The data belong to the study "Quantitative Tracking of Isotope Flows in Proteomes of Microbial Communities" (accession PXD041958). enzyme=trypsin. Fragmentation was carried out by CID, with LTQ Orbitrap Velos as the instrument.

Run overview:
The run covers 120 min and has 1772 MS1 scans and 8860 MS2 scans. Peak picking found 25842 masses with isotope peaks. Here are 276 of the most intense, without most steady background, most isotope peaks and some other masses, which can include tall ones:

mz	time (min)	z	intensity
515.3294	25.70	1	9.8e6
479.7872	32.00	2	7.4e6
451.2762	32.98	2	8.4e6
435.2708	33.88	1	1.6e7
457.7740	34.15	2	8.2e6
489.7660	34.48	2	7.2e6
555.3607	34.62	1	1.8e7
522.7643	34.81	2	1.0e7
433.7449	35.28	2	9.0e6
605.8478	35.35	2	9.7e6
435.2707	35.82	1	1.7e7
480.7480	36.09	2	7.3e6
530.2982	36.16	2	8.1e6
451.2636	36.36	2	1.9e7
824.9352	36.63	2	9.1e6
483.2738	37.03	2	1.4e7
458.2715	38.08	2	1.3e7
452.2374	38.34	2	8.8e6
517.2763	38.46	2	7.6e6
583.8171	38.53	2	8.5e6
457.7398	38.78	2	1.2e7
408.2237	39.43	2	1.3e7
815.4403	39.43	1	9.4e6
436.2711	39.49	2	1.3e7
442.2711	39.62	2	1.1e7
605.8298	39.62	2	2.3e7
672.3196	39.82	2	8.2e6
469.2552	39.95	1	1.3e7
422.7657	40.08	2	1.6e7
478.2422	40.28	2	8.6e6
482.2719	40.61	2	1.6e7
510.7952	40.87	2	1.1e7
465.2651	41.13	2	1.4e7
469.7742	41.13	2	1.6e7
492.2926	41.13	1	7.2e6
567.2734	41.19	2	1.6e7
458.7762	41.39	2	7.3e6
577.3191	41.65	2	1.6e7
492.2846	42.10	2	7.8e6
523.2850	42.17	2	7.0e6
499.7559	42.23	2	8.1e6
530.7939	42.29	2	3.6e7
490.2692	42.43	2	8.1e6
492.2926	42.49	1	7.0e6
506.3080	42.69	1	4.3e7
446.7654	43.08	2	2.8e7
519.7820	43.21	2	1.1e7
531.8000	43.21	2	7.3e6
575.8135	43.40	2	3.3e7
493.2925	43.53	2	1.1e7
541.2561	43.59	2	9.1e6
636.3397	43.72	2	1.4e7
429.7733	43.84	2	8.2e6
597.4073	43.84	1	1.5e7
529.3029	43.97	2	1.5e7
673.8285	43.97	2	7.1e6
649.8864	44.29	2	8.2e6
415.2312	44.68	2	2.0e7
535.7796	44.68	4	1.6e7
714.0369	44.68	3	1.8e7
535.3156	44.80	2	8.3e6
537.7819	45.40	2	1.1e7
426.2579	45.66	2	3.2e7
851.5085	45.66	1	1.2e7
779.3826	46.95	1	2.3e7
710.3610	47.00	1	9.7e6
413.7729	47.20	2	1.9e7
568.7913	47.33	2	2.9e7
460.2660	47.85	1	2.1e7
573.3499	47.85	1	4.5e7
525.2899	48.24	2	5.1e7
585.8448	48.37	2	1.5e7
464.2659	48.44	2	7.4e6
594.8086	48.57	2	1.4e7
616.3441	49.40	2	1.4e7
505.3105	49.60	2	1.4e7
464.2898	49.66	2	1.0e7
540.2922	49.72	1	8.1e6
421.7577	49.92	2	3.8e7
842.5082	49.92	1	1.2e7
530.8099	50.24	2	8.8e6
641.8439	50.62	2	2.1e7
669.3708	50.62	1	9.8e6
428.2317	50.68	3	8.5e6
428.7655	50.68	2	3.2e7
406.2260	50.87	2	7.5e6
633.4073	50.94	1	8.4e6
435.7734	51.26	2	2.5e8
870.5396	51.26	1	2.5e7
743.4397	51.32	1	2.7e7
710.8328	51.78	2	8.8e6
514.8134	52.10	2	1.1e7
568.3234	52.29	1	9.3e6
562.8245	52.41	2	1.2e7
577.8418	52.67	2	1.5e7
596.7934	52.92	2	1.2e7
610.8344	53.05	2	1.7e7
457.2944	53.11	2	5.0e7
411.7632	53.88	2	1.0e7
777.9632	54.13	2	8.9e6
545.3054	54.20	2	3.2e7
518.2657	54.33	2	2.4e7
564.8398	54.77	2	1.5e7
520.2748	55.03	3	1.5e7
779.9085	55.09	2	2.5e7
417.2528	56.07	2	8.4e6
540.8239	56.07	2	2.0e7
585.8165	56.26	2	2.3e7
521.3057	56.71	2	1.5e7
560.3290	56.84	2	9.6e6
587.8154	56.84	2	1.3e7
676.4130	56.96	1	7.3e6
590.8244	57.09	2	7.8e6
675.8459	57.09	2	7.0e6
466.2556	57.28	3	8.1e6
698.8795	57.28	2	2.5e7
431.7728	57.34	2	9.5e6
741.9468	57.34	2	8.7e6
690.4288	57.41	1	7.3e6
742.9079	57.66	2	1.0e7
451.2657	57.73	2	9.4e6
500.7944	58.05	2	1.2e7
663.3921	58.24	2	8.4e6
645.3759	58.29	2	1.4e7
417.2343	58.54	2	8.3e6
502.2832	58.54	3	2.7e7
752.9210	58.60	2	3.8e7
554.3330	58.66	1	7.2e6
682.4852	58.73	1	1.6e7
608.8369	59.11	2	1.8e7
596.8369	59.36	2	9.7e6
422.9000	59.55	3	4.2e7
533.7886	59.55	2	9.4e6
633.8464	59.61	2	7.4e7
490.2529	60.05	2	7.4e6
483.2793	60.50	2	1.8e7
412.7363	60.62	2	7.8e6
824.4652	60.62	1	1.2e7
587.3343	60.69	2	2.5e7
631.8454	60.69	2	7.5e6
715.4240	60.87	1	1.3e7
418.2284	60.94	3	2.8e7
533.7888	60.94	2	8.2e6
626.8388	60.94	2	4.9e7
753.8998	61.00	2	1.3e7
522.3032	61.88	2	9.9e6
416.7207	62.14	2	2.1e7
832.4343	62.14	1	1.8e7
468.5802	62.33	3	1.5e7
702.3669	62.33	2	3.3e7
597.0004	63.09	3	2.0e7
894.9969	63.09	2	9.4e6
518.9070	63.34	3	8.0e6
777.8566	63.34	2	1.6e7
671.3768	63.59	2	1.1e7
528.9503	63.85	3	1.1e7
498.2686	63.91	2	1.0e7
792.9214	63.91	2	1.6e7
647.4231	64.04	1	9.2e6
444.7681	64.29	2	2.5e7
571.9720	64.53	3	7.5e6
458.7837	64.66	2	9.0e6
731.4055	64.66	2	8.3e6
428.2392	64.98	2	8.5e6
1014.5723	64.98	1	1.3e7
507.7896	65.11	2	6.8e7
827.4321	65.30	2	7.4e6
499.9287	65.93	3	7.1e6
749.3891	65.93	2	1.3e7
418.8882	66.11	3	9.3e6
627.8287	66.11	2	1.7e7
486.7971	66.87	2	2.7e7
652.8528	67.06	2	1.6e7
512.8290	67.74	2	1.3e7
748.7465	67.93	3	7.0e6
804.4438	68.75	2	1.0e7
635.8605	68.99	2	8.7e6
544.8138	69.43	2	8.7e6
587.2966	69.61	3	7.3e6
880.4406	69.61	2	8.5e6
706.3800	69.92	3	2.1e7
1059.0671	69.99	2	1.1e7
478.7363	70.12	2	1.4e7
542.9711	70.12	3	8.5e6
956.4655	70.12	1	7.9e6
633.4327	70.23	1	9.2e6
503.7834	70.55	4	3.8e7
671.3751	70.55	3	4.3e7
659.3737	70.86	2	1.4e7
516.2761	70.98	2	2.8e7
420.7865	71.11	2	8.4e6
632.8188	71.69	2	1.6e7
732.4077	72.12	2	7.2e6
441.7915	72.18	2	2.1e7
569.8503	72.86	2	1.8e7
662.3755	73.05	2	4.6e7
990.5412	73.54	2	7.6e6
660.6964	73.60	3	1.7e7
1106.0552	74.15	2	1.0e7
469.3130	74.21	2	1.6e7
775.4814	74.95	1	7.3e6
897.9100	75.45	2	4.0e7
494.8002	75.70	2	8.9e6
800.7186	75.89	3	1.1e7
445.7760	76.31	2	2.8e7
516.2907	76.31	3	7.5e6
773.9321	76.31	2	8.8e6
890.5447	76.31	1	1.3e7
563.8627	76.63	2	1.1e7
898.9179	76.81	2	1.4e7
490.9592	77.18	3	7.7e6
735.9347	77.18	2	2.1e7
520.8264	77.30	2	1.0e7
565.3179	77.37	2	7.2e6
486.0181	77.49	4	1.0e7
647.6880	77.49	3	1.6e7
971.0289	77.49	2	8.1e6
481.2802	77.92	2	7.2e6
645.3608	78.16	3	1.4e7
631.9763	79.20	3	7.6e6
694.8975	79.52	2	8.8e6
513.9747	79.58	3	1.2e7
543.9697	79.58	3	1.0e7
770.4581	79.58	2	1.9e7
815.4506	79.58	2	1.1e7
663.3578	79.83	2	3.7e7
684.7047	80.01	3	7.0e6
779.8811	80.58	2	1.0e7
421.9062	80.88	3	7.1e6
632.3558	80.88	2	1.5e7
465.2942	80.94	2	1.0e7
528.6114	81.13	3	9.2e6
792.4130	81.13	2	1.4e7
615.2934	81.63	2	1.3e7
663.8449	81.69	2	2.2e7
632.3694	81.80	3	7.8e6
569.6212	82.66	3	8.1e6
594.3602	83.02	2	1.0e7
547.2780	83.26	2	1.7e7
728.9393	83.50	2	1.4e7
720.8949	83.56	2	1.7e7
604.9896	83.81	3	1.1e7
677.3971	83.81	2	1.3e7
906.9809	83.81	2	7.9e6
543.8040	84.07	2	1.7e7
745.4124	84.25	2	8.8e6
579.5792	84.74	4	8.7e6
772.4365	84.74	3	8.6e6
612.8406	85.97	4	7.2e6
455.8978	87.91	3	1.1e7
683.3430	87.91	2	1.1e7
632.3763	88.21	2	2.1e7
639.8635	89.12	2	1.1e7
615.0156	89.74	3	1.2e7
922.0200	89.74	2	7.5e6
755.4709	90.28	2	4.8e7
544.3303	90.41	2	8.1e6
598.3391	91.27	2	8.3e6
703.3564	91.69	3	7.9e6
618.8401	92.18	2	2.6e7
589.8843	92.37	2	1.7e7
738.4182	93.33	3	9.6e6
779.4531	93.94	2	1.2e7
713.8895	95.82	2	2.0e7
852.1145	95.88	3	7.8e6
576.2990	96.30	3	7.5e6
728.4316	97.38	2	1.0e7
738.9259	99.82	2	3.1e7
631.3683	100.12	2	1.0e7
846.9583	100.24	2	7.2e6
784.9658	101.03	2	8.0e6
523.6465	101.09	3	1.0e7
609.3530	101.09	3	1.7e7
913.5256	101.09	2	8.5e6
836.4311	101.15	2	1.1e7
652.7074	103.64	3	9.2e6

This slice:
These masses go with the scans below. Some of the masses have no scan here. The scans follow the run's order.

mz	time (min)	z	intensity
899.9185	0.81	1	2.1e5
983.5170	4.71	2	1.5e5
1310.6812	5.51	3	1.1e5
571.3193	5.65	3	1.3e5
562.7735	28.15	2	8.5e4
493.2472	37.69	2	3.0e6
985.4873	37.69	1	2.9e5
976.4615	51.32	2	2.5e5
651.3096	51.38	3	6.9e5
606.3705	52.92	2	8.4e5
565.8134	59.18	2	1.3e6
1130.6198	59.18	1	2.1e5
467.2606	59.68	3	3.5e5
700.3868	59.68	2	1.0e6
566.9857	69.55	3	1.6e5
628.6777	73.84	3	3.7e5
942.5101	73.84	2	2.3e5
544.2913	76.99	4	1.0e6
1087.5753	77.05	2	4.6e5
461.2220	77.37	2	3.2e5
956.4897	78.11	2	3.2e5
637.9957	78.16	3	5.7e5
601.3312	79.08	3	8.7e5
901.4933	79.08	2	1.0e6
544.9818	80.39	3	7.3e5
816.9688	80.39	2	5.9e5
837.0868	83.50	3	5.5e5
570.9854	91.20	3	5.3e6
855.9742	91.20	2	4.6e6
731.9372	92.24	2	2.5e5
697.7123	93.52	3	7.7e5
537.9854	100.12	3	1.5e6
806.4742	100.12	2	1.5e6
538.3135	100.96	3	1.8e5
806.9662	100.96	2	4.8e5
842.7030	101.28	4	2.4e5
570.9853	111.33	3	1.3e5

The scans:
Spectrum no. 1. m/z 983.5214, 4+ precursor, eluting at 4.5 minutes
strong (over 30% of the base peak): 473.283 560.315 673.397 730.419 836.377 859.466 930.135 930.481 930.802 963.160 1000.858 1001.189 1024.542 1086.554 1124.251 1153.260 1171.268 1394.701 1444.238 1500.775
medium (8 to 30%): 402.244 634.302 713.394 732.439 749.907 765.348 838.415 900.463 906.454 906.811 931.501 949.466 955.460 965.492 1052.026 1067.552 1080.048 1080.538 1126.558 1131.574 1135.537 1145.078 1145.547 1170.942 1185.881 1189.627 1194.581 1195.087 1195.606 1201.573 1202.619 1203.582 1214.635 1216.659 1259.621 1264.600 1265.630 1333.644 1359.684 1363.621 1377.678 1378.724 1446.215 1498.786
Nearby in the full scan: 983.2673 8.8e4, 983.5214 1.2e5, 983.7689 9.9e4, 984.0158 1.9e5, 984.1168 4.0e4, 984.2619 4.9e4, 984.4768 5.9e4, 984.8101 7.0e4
Interpretation: LGNQGLEEIIQLPLSAEESSQLAHSAAVIAEGISALNR picked at isotope +2 (35%); or LGN(+0.98)QGLEEIIQLPLSAEESSQLAHSAAVIAEGISALNR picked at isotope +1 (15%); or something else (50%)
Either deamidation, or the instrument picked a heavier isotope.
Identified fragments for the leading candidate: 402.244 y(3), 473.283 y(4), 560.315 y(5), 673.397 y(6), 730.419 y(7), 859.466 y(8), 713.394 y(7)-NH3

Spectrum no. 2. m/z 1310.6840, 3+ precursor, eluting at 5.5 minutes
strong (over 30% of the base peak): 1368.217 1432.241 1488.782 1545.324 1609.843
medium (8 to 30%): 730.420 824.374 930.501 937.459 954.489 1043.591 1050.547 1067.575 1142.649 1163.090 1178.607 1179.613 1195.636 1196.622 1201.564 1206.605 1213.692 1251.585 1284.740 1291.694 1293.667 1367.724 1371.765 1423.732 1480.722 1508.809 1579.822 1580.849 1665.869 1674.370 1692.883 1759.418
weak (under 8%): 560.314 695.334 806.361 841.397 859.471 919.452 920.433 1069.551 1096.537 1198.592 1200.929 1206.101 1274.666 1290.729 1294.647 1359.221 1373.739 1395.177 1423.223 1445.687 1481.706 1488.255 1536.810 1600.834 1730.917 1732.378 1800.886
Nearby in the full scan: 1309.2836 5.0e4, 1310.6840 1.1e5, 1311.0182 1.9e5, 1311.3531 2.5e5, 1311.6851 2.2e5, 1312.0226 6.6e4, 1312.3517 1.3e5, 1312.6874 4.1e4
Interpretation: LGNQGLEEIIQLPLSAEESSQ(+0.98)LAHSAAVIAEGISALNR (65%); or LGNQGLEEIIQ(+0.98)LPLSAEESSQLAHSAAVIAEGISALNR (5%); or something else (30%)
Same sequence; the site is what is uncertain.
Identified fragments for the leading candidate: 560.314 y(5), 730.420 y(7), 859.471 y(8), 930.501 y(9), 1043.591 y(10), 1142.649 y(11), 1213.692 y(12), 1284.740 y(13), 1371.765 y(14), 1508.809 y(15), 1163.090 y(23)^2+, 1206.605 y(24)^2+, 1368.217 y(27)^2+, 1432.241 y(28)^2+, 1488.782 y(29)^2+, 1545.324 y(30)^2+, 1609.843 y(31)^2+, 1674.370 y(32)^2+, 1730.917 y(33)^2+, 1759.418 y(34)^2+, 841.397 b(8), 954.489 b(9), 1067.575 b(10), 1195.636 b(11), 1600.834 b(31)^2+, 1359.221 y(27)-H2O^2+, 1423.223 y(28)-H2O^2+, 1423.732 y(28)-NH3^2+, 1536.810 y(30)-NH3^2+, 1665.869 y(32)-NH3^2+, 695.334 b(7)-NH3, 824.374 b(8)-NH3, 937.459 b(9)-NH3, 1050.547 b(10)-NH3, 1178.607 b(11)-NH3, 1290.729 b(12)-H2O, 1291.694 b(12)-NH3, 1179.613 b(11)-NH3 iso1

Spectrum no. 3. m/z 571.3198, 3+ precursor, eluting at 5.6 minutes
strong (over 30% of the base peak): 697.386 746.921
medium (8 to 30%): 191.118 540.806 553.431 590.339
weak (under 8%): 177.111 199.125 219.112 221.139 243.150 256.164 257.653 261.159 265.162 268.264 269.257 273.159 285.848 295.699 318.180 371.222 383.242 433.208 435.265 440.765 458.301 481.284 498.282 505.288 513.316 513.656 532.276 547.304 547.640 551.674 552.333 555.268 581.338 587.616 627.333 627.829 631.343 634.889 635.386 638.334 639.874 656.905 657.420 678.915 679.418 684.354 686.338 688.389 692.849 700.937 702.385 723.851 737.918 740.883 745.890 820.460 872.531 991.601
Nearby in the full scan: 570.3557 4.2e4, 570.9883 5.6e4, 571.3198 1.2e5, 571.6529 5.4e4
Interpretation: AFVDVVAQ(+0.98)AHTILTPK picked at isotope +1 (60%); or something else (40%)
Identified fragments: 458.301 y(4), 440.765 y(8)^2+, 505.288 y(9)^2+, 540.806 y(10)^2+, 590.339 y(11)^2+, 639.874 y(12)^2+, 697.386 y(13)^2+, 746.921 y(14)^2+, 498.282 y(14)^3+, 820.460 y(15)^2+, 547.304 y(15)^3+, 219.112 b(2), 318.180 b(3), 433.208 b(4), 532.276 b(5), 631.343 b(6), 702.385 b(7), 627.333 b(12)^2+, 221.139 y(4)-NH3^2+, 581.338 y(11)-H2O^2+, 737.918 y(14)-H2O^2+, 191.118 a(2), 547.640 y(15)^3+ iso1, 627.829 b(12)^2+ iso1

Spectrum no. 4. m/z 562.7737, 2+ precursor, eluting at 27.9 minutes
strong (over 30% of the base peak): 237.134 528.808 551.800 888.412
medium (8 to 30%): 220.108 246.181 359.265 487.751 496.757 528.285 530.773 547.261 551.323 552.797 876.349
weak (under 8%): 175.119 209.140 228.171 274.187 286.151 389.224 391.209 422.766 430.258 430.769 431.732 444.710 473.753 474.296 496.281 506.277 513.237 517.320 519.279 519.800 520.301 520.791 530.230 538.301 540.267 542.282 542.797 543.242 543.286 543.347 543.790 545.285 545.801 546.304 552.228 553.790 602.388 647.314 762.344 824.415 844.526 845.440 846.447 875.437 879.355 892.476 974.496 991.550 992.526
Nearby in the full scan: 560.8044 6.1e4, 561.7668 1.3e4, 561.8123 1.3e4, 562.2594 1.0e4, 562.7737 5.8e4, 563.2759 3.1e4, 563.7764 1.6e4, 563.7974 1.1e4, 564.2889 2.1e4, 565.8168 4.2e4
Interpretation: VHPGM(+15.99)PDEVK (90%)
Identified fragments: 246.181 y(2), 888.412 y(8), 444.710 y(8)^2+, 513.237 y(9)^2+, 237.134 b(2), 391.209 b(4), 228.171 y(2)-H2O, 824.415 y(8)-CH4SO, 209.140 a(2), 530.773 precursor-CH4SO^2+

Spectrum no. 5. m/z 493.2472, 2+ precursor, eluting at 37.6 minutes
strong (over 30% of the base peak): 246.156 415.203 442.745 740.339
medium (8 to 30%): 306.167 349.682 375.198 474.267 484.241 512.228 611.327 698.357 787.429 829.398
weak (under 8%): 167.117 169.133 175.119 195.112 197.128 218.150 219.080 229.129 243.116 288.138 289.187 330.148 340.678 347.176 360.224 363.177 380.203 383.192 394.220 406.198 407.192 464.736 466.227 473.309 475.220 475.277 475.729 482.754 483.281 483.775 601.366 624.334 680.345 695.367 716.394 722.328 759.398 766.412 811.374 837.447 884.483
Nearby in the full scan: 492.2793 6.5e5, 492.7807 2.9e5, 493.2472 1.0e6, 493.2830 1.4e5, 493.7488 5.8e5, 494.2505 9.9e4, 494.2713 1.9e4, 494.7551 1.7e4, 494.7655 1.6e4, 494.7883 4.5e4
Interpretation: GVMSHVEAR (99%)
Identified fragments: 175.119 y(1), 246.156 y(2), 375.198 y(3), 474.267 y(4), 611.327 y(5), 306.167 y(5)^2+, 698.357 y(6), 349.682 y(6)^2+, 829.398 y(7), 415.203 y(7)^2+, 464.736 y(8)^2+, 288.138 b(3), 512.228 b(5), 740.339 b(7), 811.374 b(8), 229.129 y(2)-NH3, 680.345 y(6)-H2O, 340.678 y(6)-H2O^2+, 722.328 b(7)-H2O, 484.241 precursor-H2O^2+, 219.080 internal-MS

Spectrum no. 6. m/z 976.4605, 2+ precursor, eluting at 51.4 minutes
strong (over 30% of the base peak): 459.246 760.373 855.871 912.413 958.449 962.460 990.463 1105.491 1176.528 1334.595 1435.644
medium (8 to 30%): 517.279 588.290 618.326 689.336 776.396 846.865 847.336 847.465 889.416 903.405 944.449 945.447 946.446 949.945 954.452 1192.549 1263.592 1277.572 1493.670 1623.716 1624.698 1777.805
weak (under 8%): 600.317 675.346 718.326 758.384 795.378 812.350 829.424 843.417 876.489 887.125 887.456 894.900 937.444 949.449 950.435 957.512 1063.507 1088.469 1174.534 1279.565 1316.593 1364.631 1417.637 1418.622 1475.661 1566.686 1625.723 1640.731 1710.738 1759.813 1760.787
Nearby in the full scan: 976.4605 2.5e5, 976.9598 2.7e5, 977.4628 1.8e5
Interpretation: KLSGMTGTADTEATEFHR (99%)
Identified fragments: 459.246 y(3), 588.290 y(4), 689.336 y(5), 760.373 y(6), 889.416 y(7), 990.463 y(8), 1105.491 y(9), 1176.528 y(10), 1277.572 y(11), 1334.595 y(12), 1435.644 y(13), 718.326 y(13)^2+, 1566.686 y(14), 1623.716 y(15), 812.350 y(15)^2+, 1710.738 y(16), 855.871 y(16)^2+, 912.413 y(17)^2+, 517.279 b(5), 618.326 b(6), 675.346 b(7), 776.396 b(8), 962.460 b(10), 1063.507 b(11), 1192.549 b(12), 1263.592 b(13), 1364.631 b(14), 1493.670 b(15), 1640.731 b(16), 1777.805 b(17), 1088.469 y(9)-NH3, 1316.593 y(12)-H2O, 1417.637 y(13)-H2O, 1418.622 y(13)-NH3, 846.865 y(16)-H2O^2+, 903.405 y(17)-H2O^2+, 600.317 b(6)-H2O, 758.384 b(8)-H2O, 829.424 b(9)-H2O, 944.449 b(10)-H2O, 1174.534 b(12)-H2O, 1475.661 b(15)-H2O, 1760.787 b(17)-NH3

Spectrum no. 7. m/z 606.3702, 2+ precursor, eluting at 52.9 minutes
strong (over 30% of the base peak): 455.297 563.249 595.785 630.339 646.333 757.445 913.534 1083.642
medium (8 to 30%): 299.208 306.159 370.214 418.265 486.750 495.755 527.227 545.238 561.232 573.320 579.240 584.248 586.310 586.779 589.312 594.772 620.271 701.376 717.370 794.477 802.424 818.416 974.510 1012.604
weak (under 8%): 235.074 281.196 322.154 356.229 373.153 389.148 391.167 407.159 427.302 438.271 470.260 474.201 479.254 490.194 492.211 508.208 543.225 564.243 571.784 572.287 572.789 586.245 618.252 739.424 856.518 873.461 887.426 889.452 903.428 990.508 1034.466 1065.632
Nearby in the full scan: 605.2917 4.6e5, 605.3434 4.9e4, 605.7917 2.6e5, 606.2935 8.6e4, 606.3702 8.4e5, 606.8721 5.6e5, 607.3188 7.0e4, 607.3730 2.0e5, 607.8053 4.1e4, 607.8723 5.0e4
Interpretation: KAVGVPLQ(+0.98)TGIK (95%)
Identified fragments: 418.265 y(4), 757.445 y(7), 856.518 y(8), 913.534 y(9), 1012.604 y(10), 1083.642 y(11), 299.208 b(3), 356.229 b(4), 455.297 b(5), 794.477 b(8), 1065.632 b(11), 281.196 b(3)-H2O, 438.271 b(5)-NH3, 427.302 a(5)

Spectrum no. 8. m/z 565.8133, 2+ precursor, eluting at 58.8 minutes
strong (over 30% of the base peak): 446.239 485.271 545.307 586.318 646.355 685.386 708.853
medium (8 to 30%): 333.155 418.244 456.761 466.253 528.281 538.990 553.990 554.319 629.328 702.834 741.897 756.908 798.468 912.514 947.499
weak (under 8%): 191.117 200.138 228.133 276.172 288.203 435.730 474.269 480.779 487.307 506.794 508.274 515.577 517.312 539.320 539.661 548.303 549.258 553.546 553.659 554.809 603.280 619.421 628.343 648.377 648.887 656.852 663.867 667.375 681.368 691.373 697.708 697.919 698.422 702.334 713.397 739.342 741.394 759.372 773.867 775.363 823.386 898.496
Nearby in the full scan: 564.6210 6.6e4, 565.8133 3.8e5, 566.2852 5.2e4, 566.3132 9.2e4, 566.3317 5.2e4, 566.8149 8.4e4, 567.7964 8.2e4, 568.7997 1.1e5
Interpretation: AFNIVTPPSGK (99%)
Identified fragments: 485.271 y(5), 586.318 y(6), 685.386 y(7), 798.468 y(8), 912.514 y(9), 456.761 y(9)^2+, 333.155 b(3), 446.239 b(4), 545.307 b(5), 646.355 b(6), 667.375 y(7)-H2O, 528.281 b(5)-NH3, 628.343 b(6)-H2O, 629.328 b(6)-NH3, 191.117 a(2), 418.244 a(4), 517.312 a(5), 200.138 internal-NI-CO, 228.133 internal-NI, 474.269 internal-FNIV

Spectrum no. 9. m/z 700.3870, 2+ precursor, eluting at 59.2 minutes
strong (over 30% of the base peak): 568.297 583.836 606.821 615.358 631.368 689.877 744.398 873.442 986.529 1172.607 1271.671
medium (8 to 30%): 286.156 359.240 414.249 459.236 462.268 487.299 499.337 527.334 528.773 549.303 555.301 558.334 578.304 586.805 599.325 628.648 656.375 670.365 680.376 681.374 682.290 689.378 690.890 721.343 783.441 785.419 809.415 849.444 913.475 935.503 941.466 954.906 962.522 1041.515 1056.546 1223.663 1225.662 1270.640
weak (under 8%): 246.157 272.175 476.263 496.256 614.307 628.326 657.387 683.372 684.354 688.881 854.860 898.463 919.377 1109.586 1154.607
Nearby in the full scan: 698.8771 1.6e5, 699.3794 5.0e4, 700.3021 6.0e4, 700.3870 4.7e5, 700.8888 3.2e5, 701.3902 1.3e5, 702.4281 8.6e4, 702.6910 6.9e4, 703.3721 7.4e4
Interpretation: KVWIEEGAQIAR (99%)
Identified fragments: 246.157 y(2), 359.240 y(3), 487.299 y(4), 558.334 y(5), 615.358 y(6), 744.398 y(7), 873.442 y(8), 986.529 y(9), 1172.607 y(10), 586.805 y(10)^2+, 1271.671 y(11), 414.249 b(3), 527.334 b(4), 656.375 b(5), 785.419 b(6), 913.475 b(8), 1154.607 b(10), 1225.662 b(11), 499.337 a(4), 286.156 internal-VW

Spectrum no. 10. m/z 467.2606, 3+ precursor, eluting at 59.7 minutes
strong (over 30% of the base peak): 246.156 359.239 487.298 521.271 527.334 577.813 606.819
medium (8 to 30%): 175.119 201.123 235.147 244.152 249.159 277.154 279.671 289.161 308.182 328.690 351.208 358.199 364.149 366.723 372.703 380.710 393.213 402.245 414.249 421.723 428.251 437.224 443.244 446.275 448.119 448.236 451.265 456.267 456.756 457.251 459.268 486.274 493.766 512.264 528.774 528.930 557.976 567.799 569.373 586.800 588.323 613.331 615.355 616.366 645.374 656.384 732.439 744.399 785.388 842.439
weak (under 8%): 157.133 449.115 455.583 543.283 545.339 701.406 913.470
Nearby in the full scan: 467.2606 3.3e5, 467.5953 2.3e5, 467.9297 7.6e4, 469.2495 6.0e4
The same neutral mass as scan 9, in a different charge state. Shared peaks include scan 9's b(4), b(8), y(2), y(3), y(4), y(6), y(7) and y(10)^2+.
Interpretation: KVWIEEGAQIAR (99%)
Identified fragments: 175.119 y(1), 246.156 y(2), 359.239 y(3), 487.298 y(4), 244.152 y(4)^2+, 279.671 y(5)^2+, 615.355 y(6), 308.182 y(6)^2+, 744.399 y(7), 372.703 y(7)^2+, 437.224 y(8)^2+, 493.766 y(9)^2+, 586.800 y(10)^2+, 414.249 b(3), 527.334 b(4), 328.690 b(5)^2+, 393.213 b(6)^2+, 842.439 b(7), 421.723 b(7)^2+, 913.470 b(8), 521.271 b(9)^2+, 577.813 b(10)^2+, 613.331 b(11)^2+, 448.236 b(8)-H2O^2+, 512.264 b(9)-H2O^2+

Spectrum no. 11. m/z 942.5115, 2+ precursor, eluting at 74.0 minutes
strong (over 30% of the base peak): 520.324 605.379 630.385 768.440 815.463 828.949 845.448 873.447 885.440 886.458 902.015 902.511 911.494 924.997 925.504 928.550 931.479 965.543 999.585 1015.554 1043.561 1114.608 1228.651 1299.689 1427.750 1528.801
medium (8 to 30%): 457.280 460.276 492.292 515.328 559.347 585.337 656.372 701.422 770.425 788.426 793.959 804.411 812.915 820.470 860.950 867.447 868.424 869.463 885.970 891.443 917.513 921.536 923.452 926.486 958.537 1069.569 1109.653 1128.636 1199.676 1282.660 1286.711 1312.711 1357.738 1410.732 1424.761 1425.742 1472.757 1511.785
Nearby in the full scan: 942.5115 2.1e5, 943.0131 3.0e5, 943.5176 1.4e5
Interpretation: INKTQANDALNAAVEAIK (99%)
Identified fragments: 460.276 y(4), 559.347 y(5), 630.385 y(6), 701.422 y(7), 815.463 y(8), 928.550 y(9), 999.585 y(10), 1114.608 y(11), 1228.651 y(12), 1299.689 y(13), 1427.750 y(14), 1528.801 y(15), 828.949 y(16)^2+, 885.970 y(17)^2+, 457.280 b(4), 585.337 b(5), 656.372 b(6), 770.425 b(7), 885.440 b(8), 1069.569 b(10), 1424.761 b(14), 812.915 b(16)^2+, 869.463 b(17)^2+, 1282.660 y(13)-NH3, 1410.732 y(14)-NH3, 1511.785 y(15)-NH3, 867.447 b(8)-H2O, 868.424 b(8)-NH3, 804.411 b(16)-NH3^2+, 860.950 b(17)-NH3^2+

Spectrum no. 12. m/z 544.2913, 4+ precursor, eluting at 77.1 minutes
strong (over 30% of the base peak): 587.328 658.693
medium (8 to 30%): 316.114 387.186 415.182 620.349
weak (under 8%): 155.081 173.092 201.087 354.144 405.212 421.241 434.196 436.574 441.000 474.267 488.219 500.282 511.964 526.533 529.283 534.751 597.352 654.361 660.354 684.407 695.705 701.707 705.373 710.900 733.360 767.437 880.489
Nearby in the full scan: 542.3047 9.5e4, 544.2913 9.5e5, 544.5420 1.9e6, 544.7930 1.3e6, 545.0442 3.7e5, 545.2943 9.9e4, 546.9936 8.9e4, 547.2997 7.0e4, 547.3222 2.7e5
Interpretation: AEDVPEIISEHLVGGKPVER (90%)
Identified fragments: 500.282 y(4), 654.361 y(12)^2+, 436.574 y(12)^3+, 710.900 y(13)^2+, 474.267 y(13)^3+, 767.437 y(14)^2+, 511.964 y(14)^3+, 880.489 y(16)^2+, 587.328 y(16)^3+, 620.349 y(17)^3+, 658.693 y(18)^3+, 701.707 y(19)^3+, 526.533 y(19)^4+, 201.087 b(2), 316.114 b(3), 415.182 b(4), 173.092 a(2), 387.186 a(4)

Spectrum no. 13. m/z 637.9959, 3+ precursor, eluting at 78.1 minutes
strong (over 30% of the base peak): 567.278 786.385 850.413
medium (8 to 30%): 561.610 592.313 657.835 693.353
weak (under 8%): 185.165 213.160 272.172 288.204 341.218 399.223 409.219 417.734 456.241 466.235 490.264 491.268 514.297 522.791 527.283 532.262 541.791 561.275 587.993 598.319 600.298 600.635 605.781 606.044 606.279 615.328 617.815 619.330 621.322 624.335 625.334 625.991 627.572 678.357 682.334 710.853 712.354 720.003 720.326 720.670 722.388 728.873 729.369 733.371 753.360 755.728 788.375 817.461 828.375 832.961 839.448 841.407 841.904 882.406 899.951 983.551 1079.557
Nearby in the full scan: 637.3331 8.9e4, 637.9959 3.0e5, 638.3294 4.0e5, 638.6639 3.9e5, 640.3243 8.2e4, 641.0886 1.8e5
Interpretation: IVQDAAMTTFREGGLFR (99%)
Identified fragments: 678.357 y(6), 417.734 y(7)^2+, 491.268 y(8)^2+, 541.791 y(9)^2+, 592.313 y(10)^2+, 657.835 y(11)^2+, 693.353 y(12)^2+, 728.873 y(13)^2+, 786.385 y(14)^2+, 850.413 y(15)^2+, 567.278 y(15)^3+, 899.951 y(16)^2+, 600.298 y(16)^3+, 213.160 b(2), 341.218 b(3), 456.241 b(4), 527.283 b(5), 598.319 b(6), 617.815 b(11)^2+, 682.334 b(12)^2+, 710.853 b(13)^2+, 409.219 y(7)-NH3^2+, 841.407 y(15)-H2O^2+, 841.904 y(15)-NH3^2+, 185.165 a(2), 600.635 y(16)^3+ iso1, 729.369 y(13)^2+ iso1

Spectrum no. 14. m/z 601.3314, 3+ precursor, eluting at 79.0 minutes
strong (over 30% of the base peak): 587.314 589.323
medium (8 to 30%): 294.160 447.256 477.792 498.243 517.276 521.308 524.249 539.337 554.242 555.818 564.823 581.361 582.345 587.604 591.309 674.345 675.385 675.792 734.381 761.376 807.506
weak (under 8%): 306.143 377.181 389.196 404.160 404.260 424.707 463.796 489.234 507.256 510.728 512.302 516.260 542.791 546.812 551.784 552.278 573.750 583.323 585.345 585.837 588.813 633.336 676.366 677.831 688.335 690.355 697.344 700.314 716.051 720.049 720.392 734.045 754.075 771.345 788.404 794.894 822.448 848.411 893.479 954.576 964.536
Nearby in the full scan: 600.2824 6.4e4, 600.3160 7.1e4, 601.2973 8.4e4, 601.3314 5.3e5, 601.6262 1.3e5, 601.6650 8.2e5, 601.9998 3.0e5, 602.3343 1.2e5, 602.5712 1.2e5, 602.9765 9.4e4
Interpretation: ILDRLPVFSSSPDLSR (90%)
Identified fragments: 587.314 y(5), 294.160 y(5)^2+, 674.345 y(6), 761.376 y(7), 848.411 y(8), 424.707 y(8)^2+, 498.243 y(9)^2+, 788.404 y(14)^2+, 807.506 b(7), 404.260 b(7)^2+, 954.576 b(8), 477.792 b(8)^2+, 521.308 b(9)^2+, 564.823 b(10)^2+, 489.234 y(9)-H2O^2+, 512.302 b(9)-H2O^2+, 555.818 b(10)-H2O^2+

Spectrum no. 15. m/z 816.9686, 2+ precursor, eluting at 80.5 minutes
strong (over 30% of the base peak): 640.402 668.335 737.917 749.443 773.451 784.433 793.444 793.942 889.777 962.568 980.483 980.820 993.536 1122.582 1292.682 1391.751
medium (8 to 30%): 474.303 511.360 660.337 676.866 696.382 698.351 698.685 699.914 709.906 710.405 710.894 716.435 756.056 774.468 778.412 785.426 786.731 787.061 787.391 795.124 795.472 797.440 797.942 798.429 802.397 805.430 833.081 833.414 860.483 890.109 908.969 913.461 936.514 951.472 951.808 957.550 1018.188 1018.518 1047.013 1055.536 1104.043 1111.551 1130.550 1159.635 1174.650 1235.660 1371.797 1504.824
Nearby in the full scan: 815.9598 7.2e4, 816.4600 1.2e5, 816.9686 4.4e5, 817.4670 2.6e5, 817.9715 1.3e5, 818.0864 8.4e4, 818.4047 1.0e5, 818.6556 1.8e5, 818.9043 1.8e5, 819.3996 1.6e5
Interpretation: KIVGLEGYGLEIVSR (99%)
Identified fragments: 474.303 y(4), 716.435 y(6), 773.451 y(7), 936.514 y(8), 993.536 y(9), 1122.582 y(10), 1235.660 y(11), 1292.682 y(12), 1391.751 y(13), 696.382 y(13)^2+, 1504.824 y(14), 511.360 b(5), 640.402 b(6), 860.483 b(8), 1159.635 b(11), 1371.797 b(13)

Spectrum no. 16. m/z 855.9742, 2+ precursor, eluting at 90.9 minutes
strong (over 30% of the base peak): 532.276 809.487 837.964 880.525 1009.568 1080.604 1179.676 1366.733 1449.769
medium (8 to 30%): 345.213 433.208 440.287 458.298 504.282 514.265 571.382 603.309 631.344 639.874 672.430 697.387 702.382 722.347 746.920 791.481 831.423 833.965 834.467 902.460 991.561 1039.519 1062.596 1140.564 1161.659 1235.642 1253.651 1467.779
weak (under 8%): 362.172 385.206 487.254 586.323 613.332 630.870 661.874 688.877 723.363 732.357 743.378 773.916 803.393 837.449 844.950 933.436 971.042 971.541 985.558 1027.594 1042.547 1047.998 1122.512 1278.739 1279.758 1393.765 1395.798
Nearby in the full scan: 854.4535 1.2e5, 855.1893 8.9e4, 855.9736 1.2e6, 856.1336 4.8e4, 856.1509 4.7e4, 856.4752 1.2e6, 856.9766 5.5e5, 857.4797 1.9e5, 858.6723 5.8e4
Interpretation: AFVDVVAQ(+0.98)AHTILTPK (99%)
Identified fragments: 345.213 y(3), 458.298 y(4), 571.382 y(5), 672.430 y(6), 809.487 y(7), 880.525 y(8), 1009.568 y(9), 1080.604 y(10), 1179.676 y(11), 1278.739 y(12), 639.874 y(12)^2+, 1393.765 y(13), 697.387 y(13)^2+, 746.920 y(14)^2+, 433.208 b(4), 532.276 b(5), 631.344 b(6), 702.382 b(7), 831.423 b(8), 902.460 b(9), 1039.519 b(10), 1140.564 b(11), 1253.651 b(12), 1366.733 b(13), 1467.779 b(14), 440.287 y(4)-H2O, 791.481 y(7)-H2O, 991.561 y(9)-H2O, 1062.596 y(10)-H2O, 1161.659 y(11)-H2O, 630.870 y(12)-H2O^2+, 688.877 y(13)-NH3^2+, 514.265 b(5)-H2O, 613.332 b(6)-H2O, 1235.642 b(12)-H2O, 1449.769 b(14)-H2O, 773.916 b(15)-H2O^2+, 504.282 a(5), 362.172 internal-FVD, 385.206 internal-DVVA

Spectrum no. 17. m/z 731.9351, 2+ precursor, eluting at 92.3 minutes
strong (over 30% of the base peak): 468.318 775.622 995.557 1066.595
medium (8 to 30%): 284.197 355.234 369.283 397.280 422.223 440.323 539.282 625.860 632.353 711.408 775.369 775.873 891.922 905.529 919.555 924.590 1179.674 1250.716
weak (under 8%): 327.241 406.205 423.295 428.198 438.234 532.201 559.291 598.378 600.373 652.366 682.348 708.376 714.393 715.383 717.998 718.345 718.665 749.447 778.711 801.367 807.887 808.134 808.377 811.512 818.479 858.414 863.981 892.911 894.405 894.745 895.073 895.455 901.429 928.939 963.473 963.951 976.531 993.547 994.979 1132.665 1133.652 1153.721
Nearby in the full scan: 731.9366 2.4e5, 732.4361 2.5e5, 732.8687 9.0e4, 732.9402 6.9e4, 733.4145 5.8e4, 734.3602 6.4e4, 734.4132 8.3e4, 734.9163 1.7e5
Interpretation: unassigned

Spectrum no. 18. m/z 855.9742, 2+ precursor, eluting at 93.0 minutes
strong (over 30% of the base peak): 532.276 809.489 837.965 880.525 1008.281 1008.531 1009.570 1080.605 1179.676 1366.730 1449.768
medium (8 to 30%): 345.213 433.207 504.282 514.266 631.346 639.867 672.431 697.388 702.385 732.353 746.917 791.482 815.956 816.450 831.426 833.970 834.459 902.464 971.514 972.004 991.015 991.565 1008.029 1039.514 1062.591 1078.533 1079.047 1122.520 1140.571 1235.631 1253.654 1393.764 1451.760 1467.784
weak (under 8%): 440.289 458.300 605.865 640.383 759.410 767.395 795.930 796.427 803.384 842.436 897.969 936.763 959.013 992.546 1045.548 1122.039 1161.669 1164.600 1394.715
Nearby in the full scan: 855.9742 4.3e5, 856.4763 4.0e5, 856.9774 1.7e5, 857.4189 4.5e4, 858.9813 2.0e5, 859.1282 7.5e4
The same precursor as scan 16, but 2 min later. Shared peaks include that scan's y(7), y(8), y(9), y(10), y(11), y(13), y(13)^2+ and y(14)^2+.
Interpretation: AFVDVVAQ(+0.98)AHTILTPK (99%)
Identified fragments: 345.213 y(3), 458.300 y(4), 672.431 y(6), 809.489 y(7), 880.525 y(8), 1009.570 y(9), 1080.605 y(10), 1179.676 y(11), 1393.764 y(13), 697.388 y(13)^2+, 746.917 y(14)^2+, 433.207 b(4), 532.276 b(5), 631.346 b(6), 702.385 b(7), 831.426 b(8), 902.464 b(9), 1039.514 b(10), 1140.571 b(11), 1253.654 b(12), 1366.730 b(13), 1467.784 b(14), 440.289 y(4)-H2O, 791.482 y(7)-H2O, 991.565 y(9)-H2O, 992.546 y(9)-NH3, 1062.591 y(10)-H2O, 1161.669 y(11)-H2O, 514.266 b(5)-H2O, 1235.631 b(12)-H2O, 1449.768 b(14)-H2O, 504.282 a(5)

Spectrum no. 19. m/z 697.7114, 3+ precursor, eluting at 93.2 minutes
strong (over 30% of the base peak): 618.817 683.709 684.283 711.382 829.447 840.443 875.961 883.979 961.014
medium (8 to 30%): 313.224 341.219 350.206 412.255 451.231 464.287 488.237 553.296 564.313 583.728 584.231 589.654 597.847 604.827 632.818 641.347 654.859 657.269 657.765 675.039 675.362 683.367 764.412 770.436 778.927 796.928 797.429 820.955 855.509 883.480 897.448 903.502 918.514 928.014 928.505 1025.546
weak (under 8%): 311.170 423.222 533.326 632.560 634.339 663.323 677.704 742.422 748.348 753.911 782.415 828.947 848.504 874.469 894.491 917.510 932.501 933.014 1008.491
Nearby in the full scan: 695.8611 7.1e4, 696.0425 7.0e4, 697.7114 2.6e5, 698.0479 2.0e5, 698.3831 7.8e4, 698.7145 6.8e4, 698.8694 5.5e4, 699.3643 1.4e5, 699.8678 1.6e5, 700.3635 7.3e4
Interpretation: VAGLASSRLPLEDAFIFQ(+0.98)R (98%)
Identified fragments: 451.231 y(3), 564.313 y(4), 711.382 y(5), 782.415 y(6), 897.448 y(7), 618.817 y(10)^2+, 675.362 y(11)^2+, 796.928 y(13)^2+, 840.443 y(14)^2+, 875.961 y(15)^2+, 932.501 y(16)^2+, 961.014 y(17)^2+, 341.219 b(4), 412.255 b(5), 742.422 b(8), 855.509 b(9), 533.326 b(11)^2+, 597.847 b(12)^2+, 764.412 b(15)^2+, 820.955 b(16)^2+, 894.491 b(17)^2+, 313.224 a(4), 797.429 y(13)^2+ iso1

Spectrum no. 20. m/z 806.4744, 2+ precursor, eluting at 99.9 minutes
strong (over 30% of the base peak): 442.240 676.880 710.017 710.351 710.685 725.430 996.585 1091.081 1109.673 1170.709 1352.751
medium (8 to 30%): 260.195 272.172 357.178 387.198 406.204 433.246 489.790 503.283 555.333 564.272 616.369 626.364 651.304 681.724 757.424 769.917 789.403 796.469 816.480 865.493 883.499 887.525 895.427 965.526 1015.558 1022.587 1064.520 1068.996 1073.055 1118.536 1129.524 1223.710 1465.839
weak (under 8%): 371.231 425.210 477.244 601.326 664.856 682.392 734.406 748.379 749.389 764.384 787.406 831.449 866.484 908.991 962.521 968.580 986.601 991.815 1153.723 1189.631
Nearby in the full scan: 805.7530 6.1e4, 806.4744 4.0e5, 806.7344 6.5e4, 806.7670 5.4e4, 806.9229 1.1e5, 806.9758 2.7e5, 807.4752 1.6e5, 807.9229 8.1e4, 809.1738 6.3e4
Interpretation: RGIDLAVASIINELK (99%)
Identified fragments: 260.195 y(2), 503.283 y(4), 616.369 y(5), 816.480 y(7), 887.525 y(8), 1170.709 y(11), 442.240 b(4), 626.364 b(6), 725.430 b(7), 796.469 b(8), 883.499 b(9), 996.585 b(10), 1109.673 b(11), 1223.710 b(12), 1352.751 b(13), 676.880 b(13)^2+, 1465.839 b(14), 371.231 y(3)-H2O, 968.580 y(9)-H2O, 425.210 b(4)-NH3, 865.493 b(9)-H2O, 433.246 b(9)-H2O^2+, 489.790 b(10)-H2O^2+, 357.178 internal-INE

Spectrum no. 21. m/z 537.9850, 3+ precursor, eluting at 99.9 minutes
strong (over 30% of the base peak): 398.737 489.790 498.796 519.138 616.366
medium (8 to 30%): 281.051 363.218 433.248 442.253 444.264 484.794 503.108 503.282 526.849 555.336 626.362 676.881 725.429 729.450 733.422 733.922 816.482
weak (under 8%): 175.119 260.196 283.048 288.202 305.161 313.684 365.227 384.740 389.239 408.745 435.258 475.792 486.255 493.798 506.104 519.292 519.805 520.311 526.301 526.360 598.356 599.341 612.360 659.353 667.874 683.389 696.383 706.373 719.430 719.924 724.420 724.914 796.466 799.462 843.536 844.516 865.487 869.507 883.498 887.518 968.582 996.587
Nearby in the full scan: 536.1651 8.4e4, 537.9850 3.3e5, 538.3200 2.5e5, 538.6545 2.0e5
Same neutral mass as scan 20, in a different charge state and at about the same time. The peaks in common include that scan's b(9), b(10), b(13)^2+, y(2), y(4), y(5), y(7) and y(8).
Interpretation: RGIDLAVASIINELK (99%)
Identified fragments: 260.196 y(2), 389.239 y(3), 503.282 y(4), 616.366 y(5), 729.450 y(6), 365.227 y(6)^2+, 816.482 y(7), 408.745 y(7)^2+, 887.518 y(8), 444.264 y(8)^2+, 493.798 y(9)^2+, 626.362 b(6), 313.684 b(6)^2+, 725.429 b(7), 363.218 b(7)^2+, 796.466 b(8), 398.737 b(8)^2+, 883.498 b(9), 442.253 b(9)^2+, 996.587 b(10), 498.796 b(10)^2+, 555.336 b(11)^2+, 612.360 b(12)^2+, 676.881 b(13)^2+, 733.422 b(14)^2+, 486.255 y(4)-NH3, 598.356 y(5)-H2O, 599.341 y(5)-NH3, 799.462 y(7)-NH3, 869.507 y(8)-H2O, 435.258 y(8)-H2O^2+, 968.582 y(9)-H2O, 484.794 y(9)-H2O^2+, 520.311 y(10)-H2O^2+, 865.487 b(9)-H2O, 433.248 b(9)-H2O^2+, 489.790 b(10)-H2O^2+, 667.874 b(13)-H2O^2+, 724.420 b(14)-H2O^2+, 724.914 b(14)-NH3^2+, 733.922 b(14)^2+ iso1

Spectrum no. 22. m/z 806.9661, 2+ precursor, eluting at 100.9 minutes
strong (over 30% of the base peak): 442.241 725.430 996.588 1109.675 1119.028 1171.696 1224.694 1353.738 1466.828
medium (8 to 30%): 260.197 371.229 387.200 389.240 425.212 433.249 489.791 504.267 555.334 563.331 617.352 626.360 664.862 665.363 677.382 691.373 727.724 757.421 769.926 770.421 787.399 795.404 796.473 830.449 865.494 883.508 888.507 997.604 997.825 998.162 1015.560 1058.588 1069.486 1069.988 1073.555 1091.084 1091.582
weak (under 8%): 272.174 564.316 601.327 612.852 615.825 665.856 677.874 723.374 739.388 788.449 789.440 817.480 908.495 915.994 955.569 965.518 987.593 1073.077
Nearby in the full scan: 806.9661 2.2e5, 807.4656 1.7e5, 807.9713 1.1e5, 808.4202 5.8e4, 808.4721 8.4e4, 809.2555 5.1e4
Compared with scan 20, the neutral mass is about 0.98 Da heavier. Shared peaks include scan 20's b(4), b(6), b(7), b(8), b(9), b(10), b(11) and y(2). Shifted by that mass, divided by the ion's charge: that scan's b(12) to 1224.694, b(13) to 1353.738, b(13)^2+ to 677.382, b(14) to 1466.828, y(4) to 504.267.
Interpretation: RGIDLAVASIIN(+0.98)ELK (99%)
Identified fragments: 260.197 y(2), 389.240 y(3), 504.267 y(4), 617.352 y(5), 817.480 y(7), 888.507 y(8), 1171.696 y(11), 442.241 b(4), 555.334 b(5), 626.360 b(6), 725.430 b(7), 796.473 b(8), 883.508 b(9), 996.588 b(10), 1109.675 b(11), 1224.694 b(12), 612.852 b(12)^2+, 1353.738 b(13), 677.382 b(13)^2+, 1466.828 b(14), 371.229 y(3)-H2O, 425.212 b(4)-NH3, 865.494 b(9)-H2O, 433.249 b(9)-H2O^2+, 489.791 b(10)-H2O^2+

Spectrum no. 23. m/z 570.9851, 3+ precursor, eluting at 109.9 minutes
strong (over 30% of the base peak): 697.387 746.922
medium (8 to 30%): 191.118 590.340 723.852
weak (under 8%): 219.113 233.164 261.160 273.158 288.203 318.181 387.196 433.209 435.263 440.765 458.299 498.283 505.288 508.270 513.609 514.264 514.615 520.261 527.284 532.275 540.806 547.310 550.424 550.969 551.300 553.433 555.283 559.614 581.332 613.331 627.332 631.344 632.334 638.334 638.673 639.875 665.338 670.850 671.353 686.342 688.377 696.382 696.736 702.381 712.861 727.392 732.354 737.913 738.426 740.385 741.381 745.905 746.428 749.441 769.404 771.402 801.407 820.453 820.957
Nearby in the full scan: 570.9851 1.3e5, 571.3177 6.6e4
Same neutral mass as scan 16, at another charge, but 19 min later. The peaks in common include that scan's b(4), b(5), b(6), b(7), y(4), y(12)^2+, y(13)^2+ and y(14)^2+.
Interpretation: AFVDVVAQ(+0.98)AHTILTPK (98%)
Identified fragments: 458.299 y(4), 440.765 y(8)^2+, 505.288 y(9)^2+, 540.806 y(10)^2+, 590.340 y(11)^2+, 639.875 y(12)^2+, 697.387 y(13)^2+, 746.922 y(14)^2+, 498.283 y(14)^3+, 820.453 y(15)^2+, 547.310 y(15)^3+, 219.113 b(2), 318.181 b(3), 433.209 b(4), 532.275 b(5), 631.344 b(6), 702.381 b(7), 520.261 b(10)^2+, 627.332 b(12)^2+, 581.332 y(11)-H2O^2+, 688.377 y(13)-H2O^2+, 737.913 y(14)-H2O^2+, 514.264 b(5)-H2O, 613.331 b(6)-H2O, 191.118 a(2), 820.957 y(15)^2+ iso1

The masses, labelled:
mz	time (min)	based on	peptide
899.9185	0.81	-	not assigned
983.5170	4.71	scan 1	LGNQGLEEIIQLPLSAEESSQLAHSAAVIAEGISALNR picked at isotope +2 (only a guess)
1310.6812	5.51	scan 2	LGNQGLEEIIQLPLSAEESSQ(+0.98)LAHSAAVIAEGISALNR (uncertain)
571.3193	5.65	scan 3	AFVDVVAQ(+0.98)AHTILTPK picked at isotope +1 (uncertain)
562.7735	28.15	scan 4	VHPGM(+15.99)PDEVK
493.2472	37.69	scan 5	GVMSHVEAR
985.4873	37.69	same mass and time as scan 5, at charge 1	GVMSHVEAR
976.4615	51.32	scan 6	KLSGMTGTADTEATEFHR
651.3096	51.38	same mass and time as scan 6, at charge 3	KLSGMTGTADTEATEFHR
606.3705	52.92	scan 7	KAVGVPLQ(+0.98)TGIK
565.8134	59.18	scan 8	AFNIVTPPSGK
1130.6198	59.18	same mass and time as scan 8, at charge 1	AFNIVTPPSGK
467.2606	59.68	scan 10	KVWIEEGAQIAR
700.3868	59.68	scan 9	KVWIEEGAQIAR
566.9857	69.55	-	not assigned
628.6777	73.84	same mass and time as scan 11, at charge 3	INKTQANDALNAAVEAIK
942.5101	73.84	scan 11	INKTQANDALNAAVEAIK
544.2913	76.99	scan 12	AEDVPEIISEHLVGGKPVER
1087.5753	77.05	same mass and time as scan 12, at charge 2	AEDVPEIISEHLVGGKPVER
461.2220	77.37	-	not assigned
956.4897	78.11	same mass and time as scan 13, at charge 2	IVQDAAMTTFREGGLFR
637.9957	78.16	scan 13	IVQDAAMTTFREGGLFR
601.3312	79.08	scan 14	ILDRLPVFSSSPDLSR
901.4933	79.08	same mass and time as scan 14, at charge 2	ILDRLPVFSSSPDLSR
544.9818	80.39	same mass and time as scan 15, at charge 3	KIVGLEGYGLEIVSR
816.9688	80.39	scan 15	KIVGLEGYGLEIVSR
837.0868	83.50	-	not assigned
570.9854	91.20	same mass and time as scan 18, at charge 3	AFVDVVAQ(+0.98)AHTILTPK
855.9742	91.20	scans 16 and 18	AFVDVVAQ(+0.98)AHTILTPK
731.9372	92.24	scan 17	not assigned
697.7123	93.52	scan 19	VAGLASSRLPLEDAFIFQ(+0.98)R
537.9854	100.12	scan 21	RGIDLAVASIINELK
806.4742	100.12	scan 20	RGIDLAVASIINELK
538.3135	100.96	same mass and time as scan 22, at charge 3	RGIDLAVASIIN(+0.98)ELK
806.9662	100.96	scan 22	RGIDLAVASIIN(+0.98)ELK
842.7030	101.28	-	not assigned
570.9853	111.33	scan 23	AFVDVVAQ(+0.98)AHTILTPK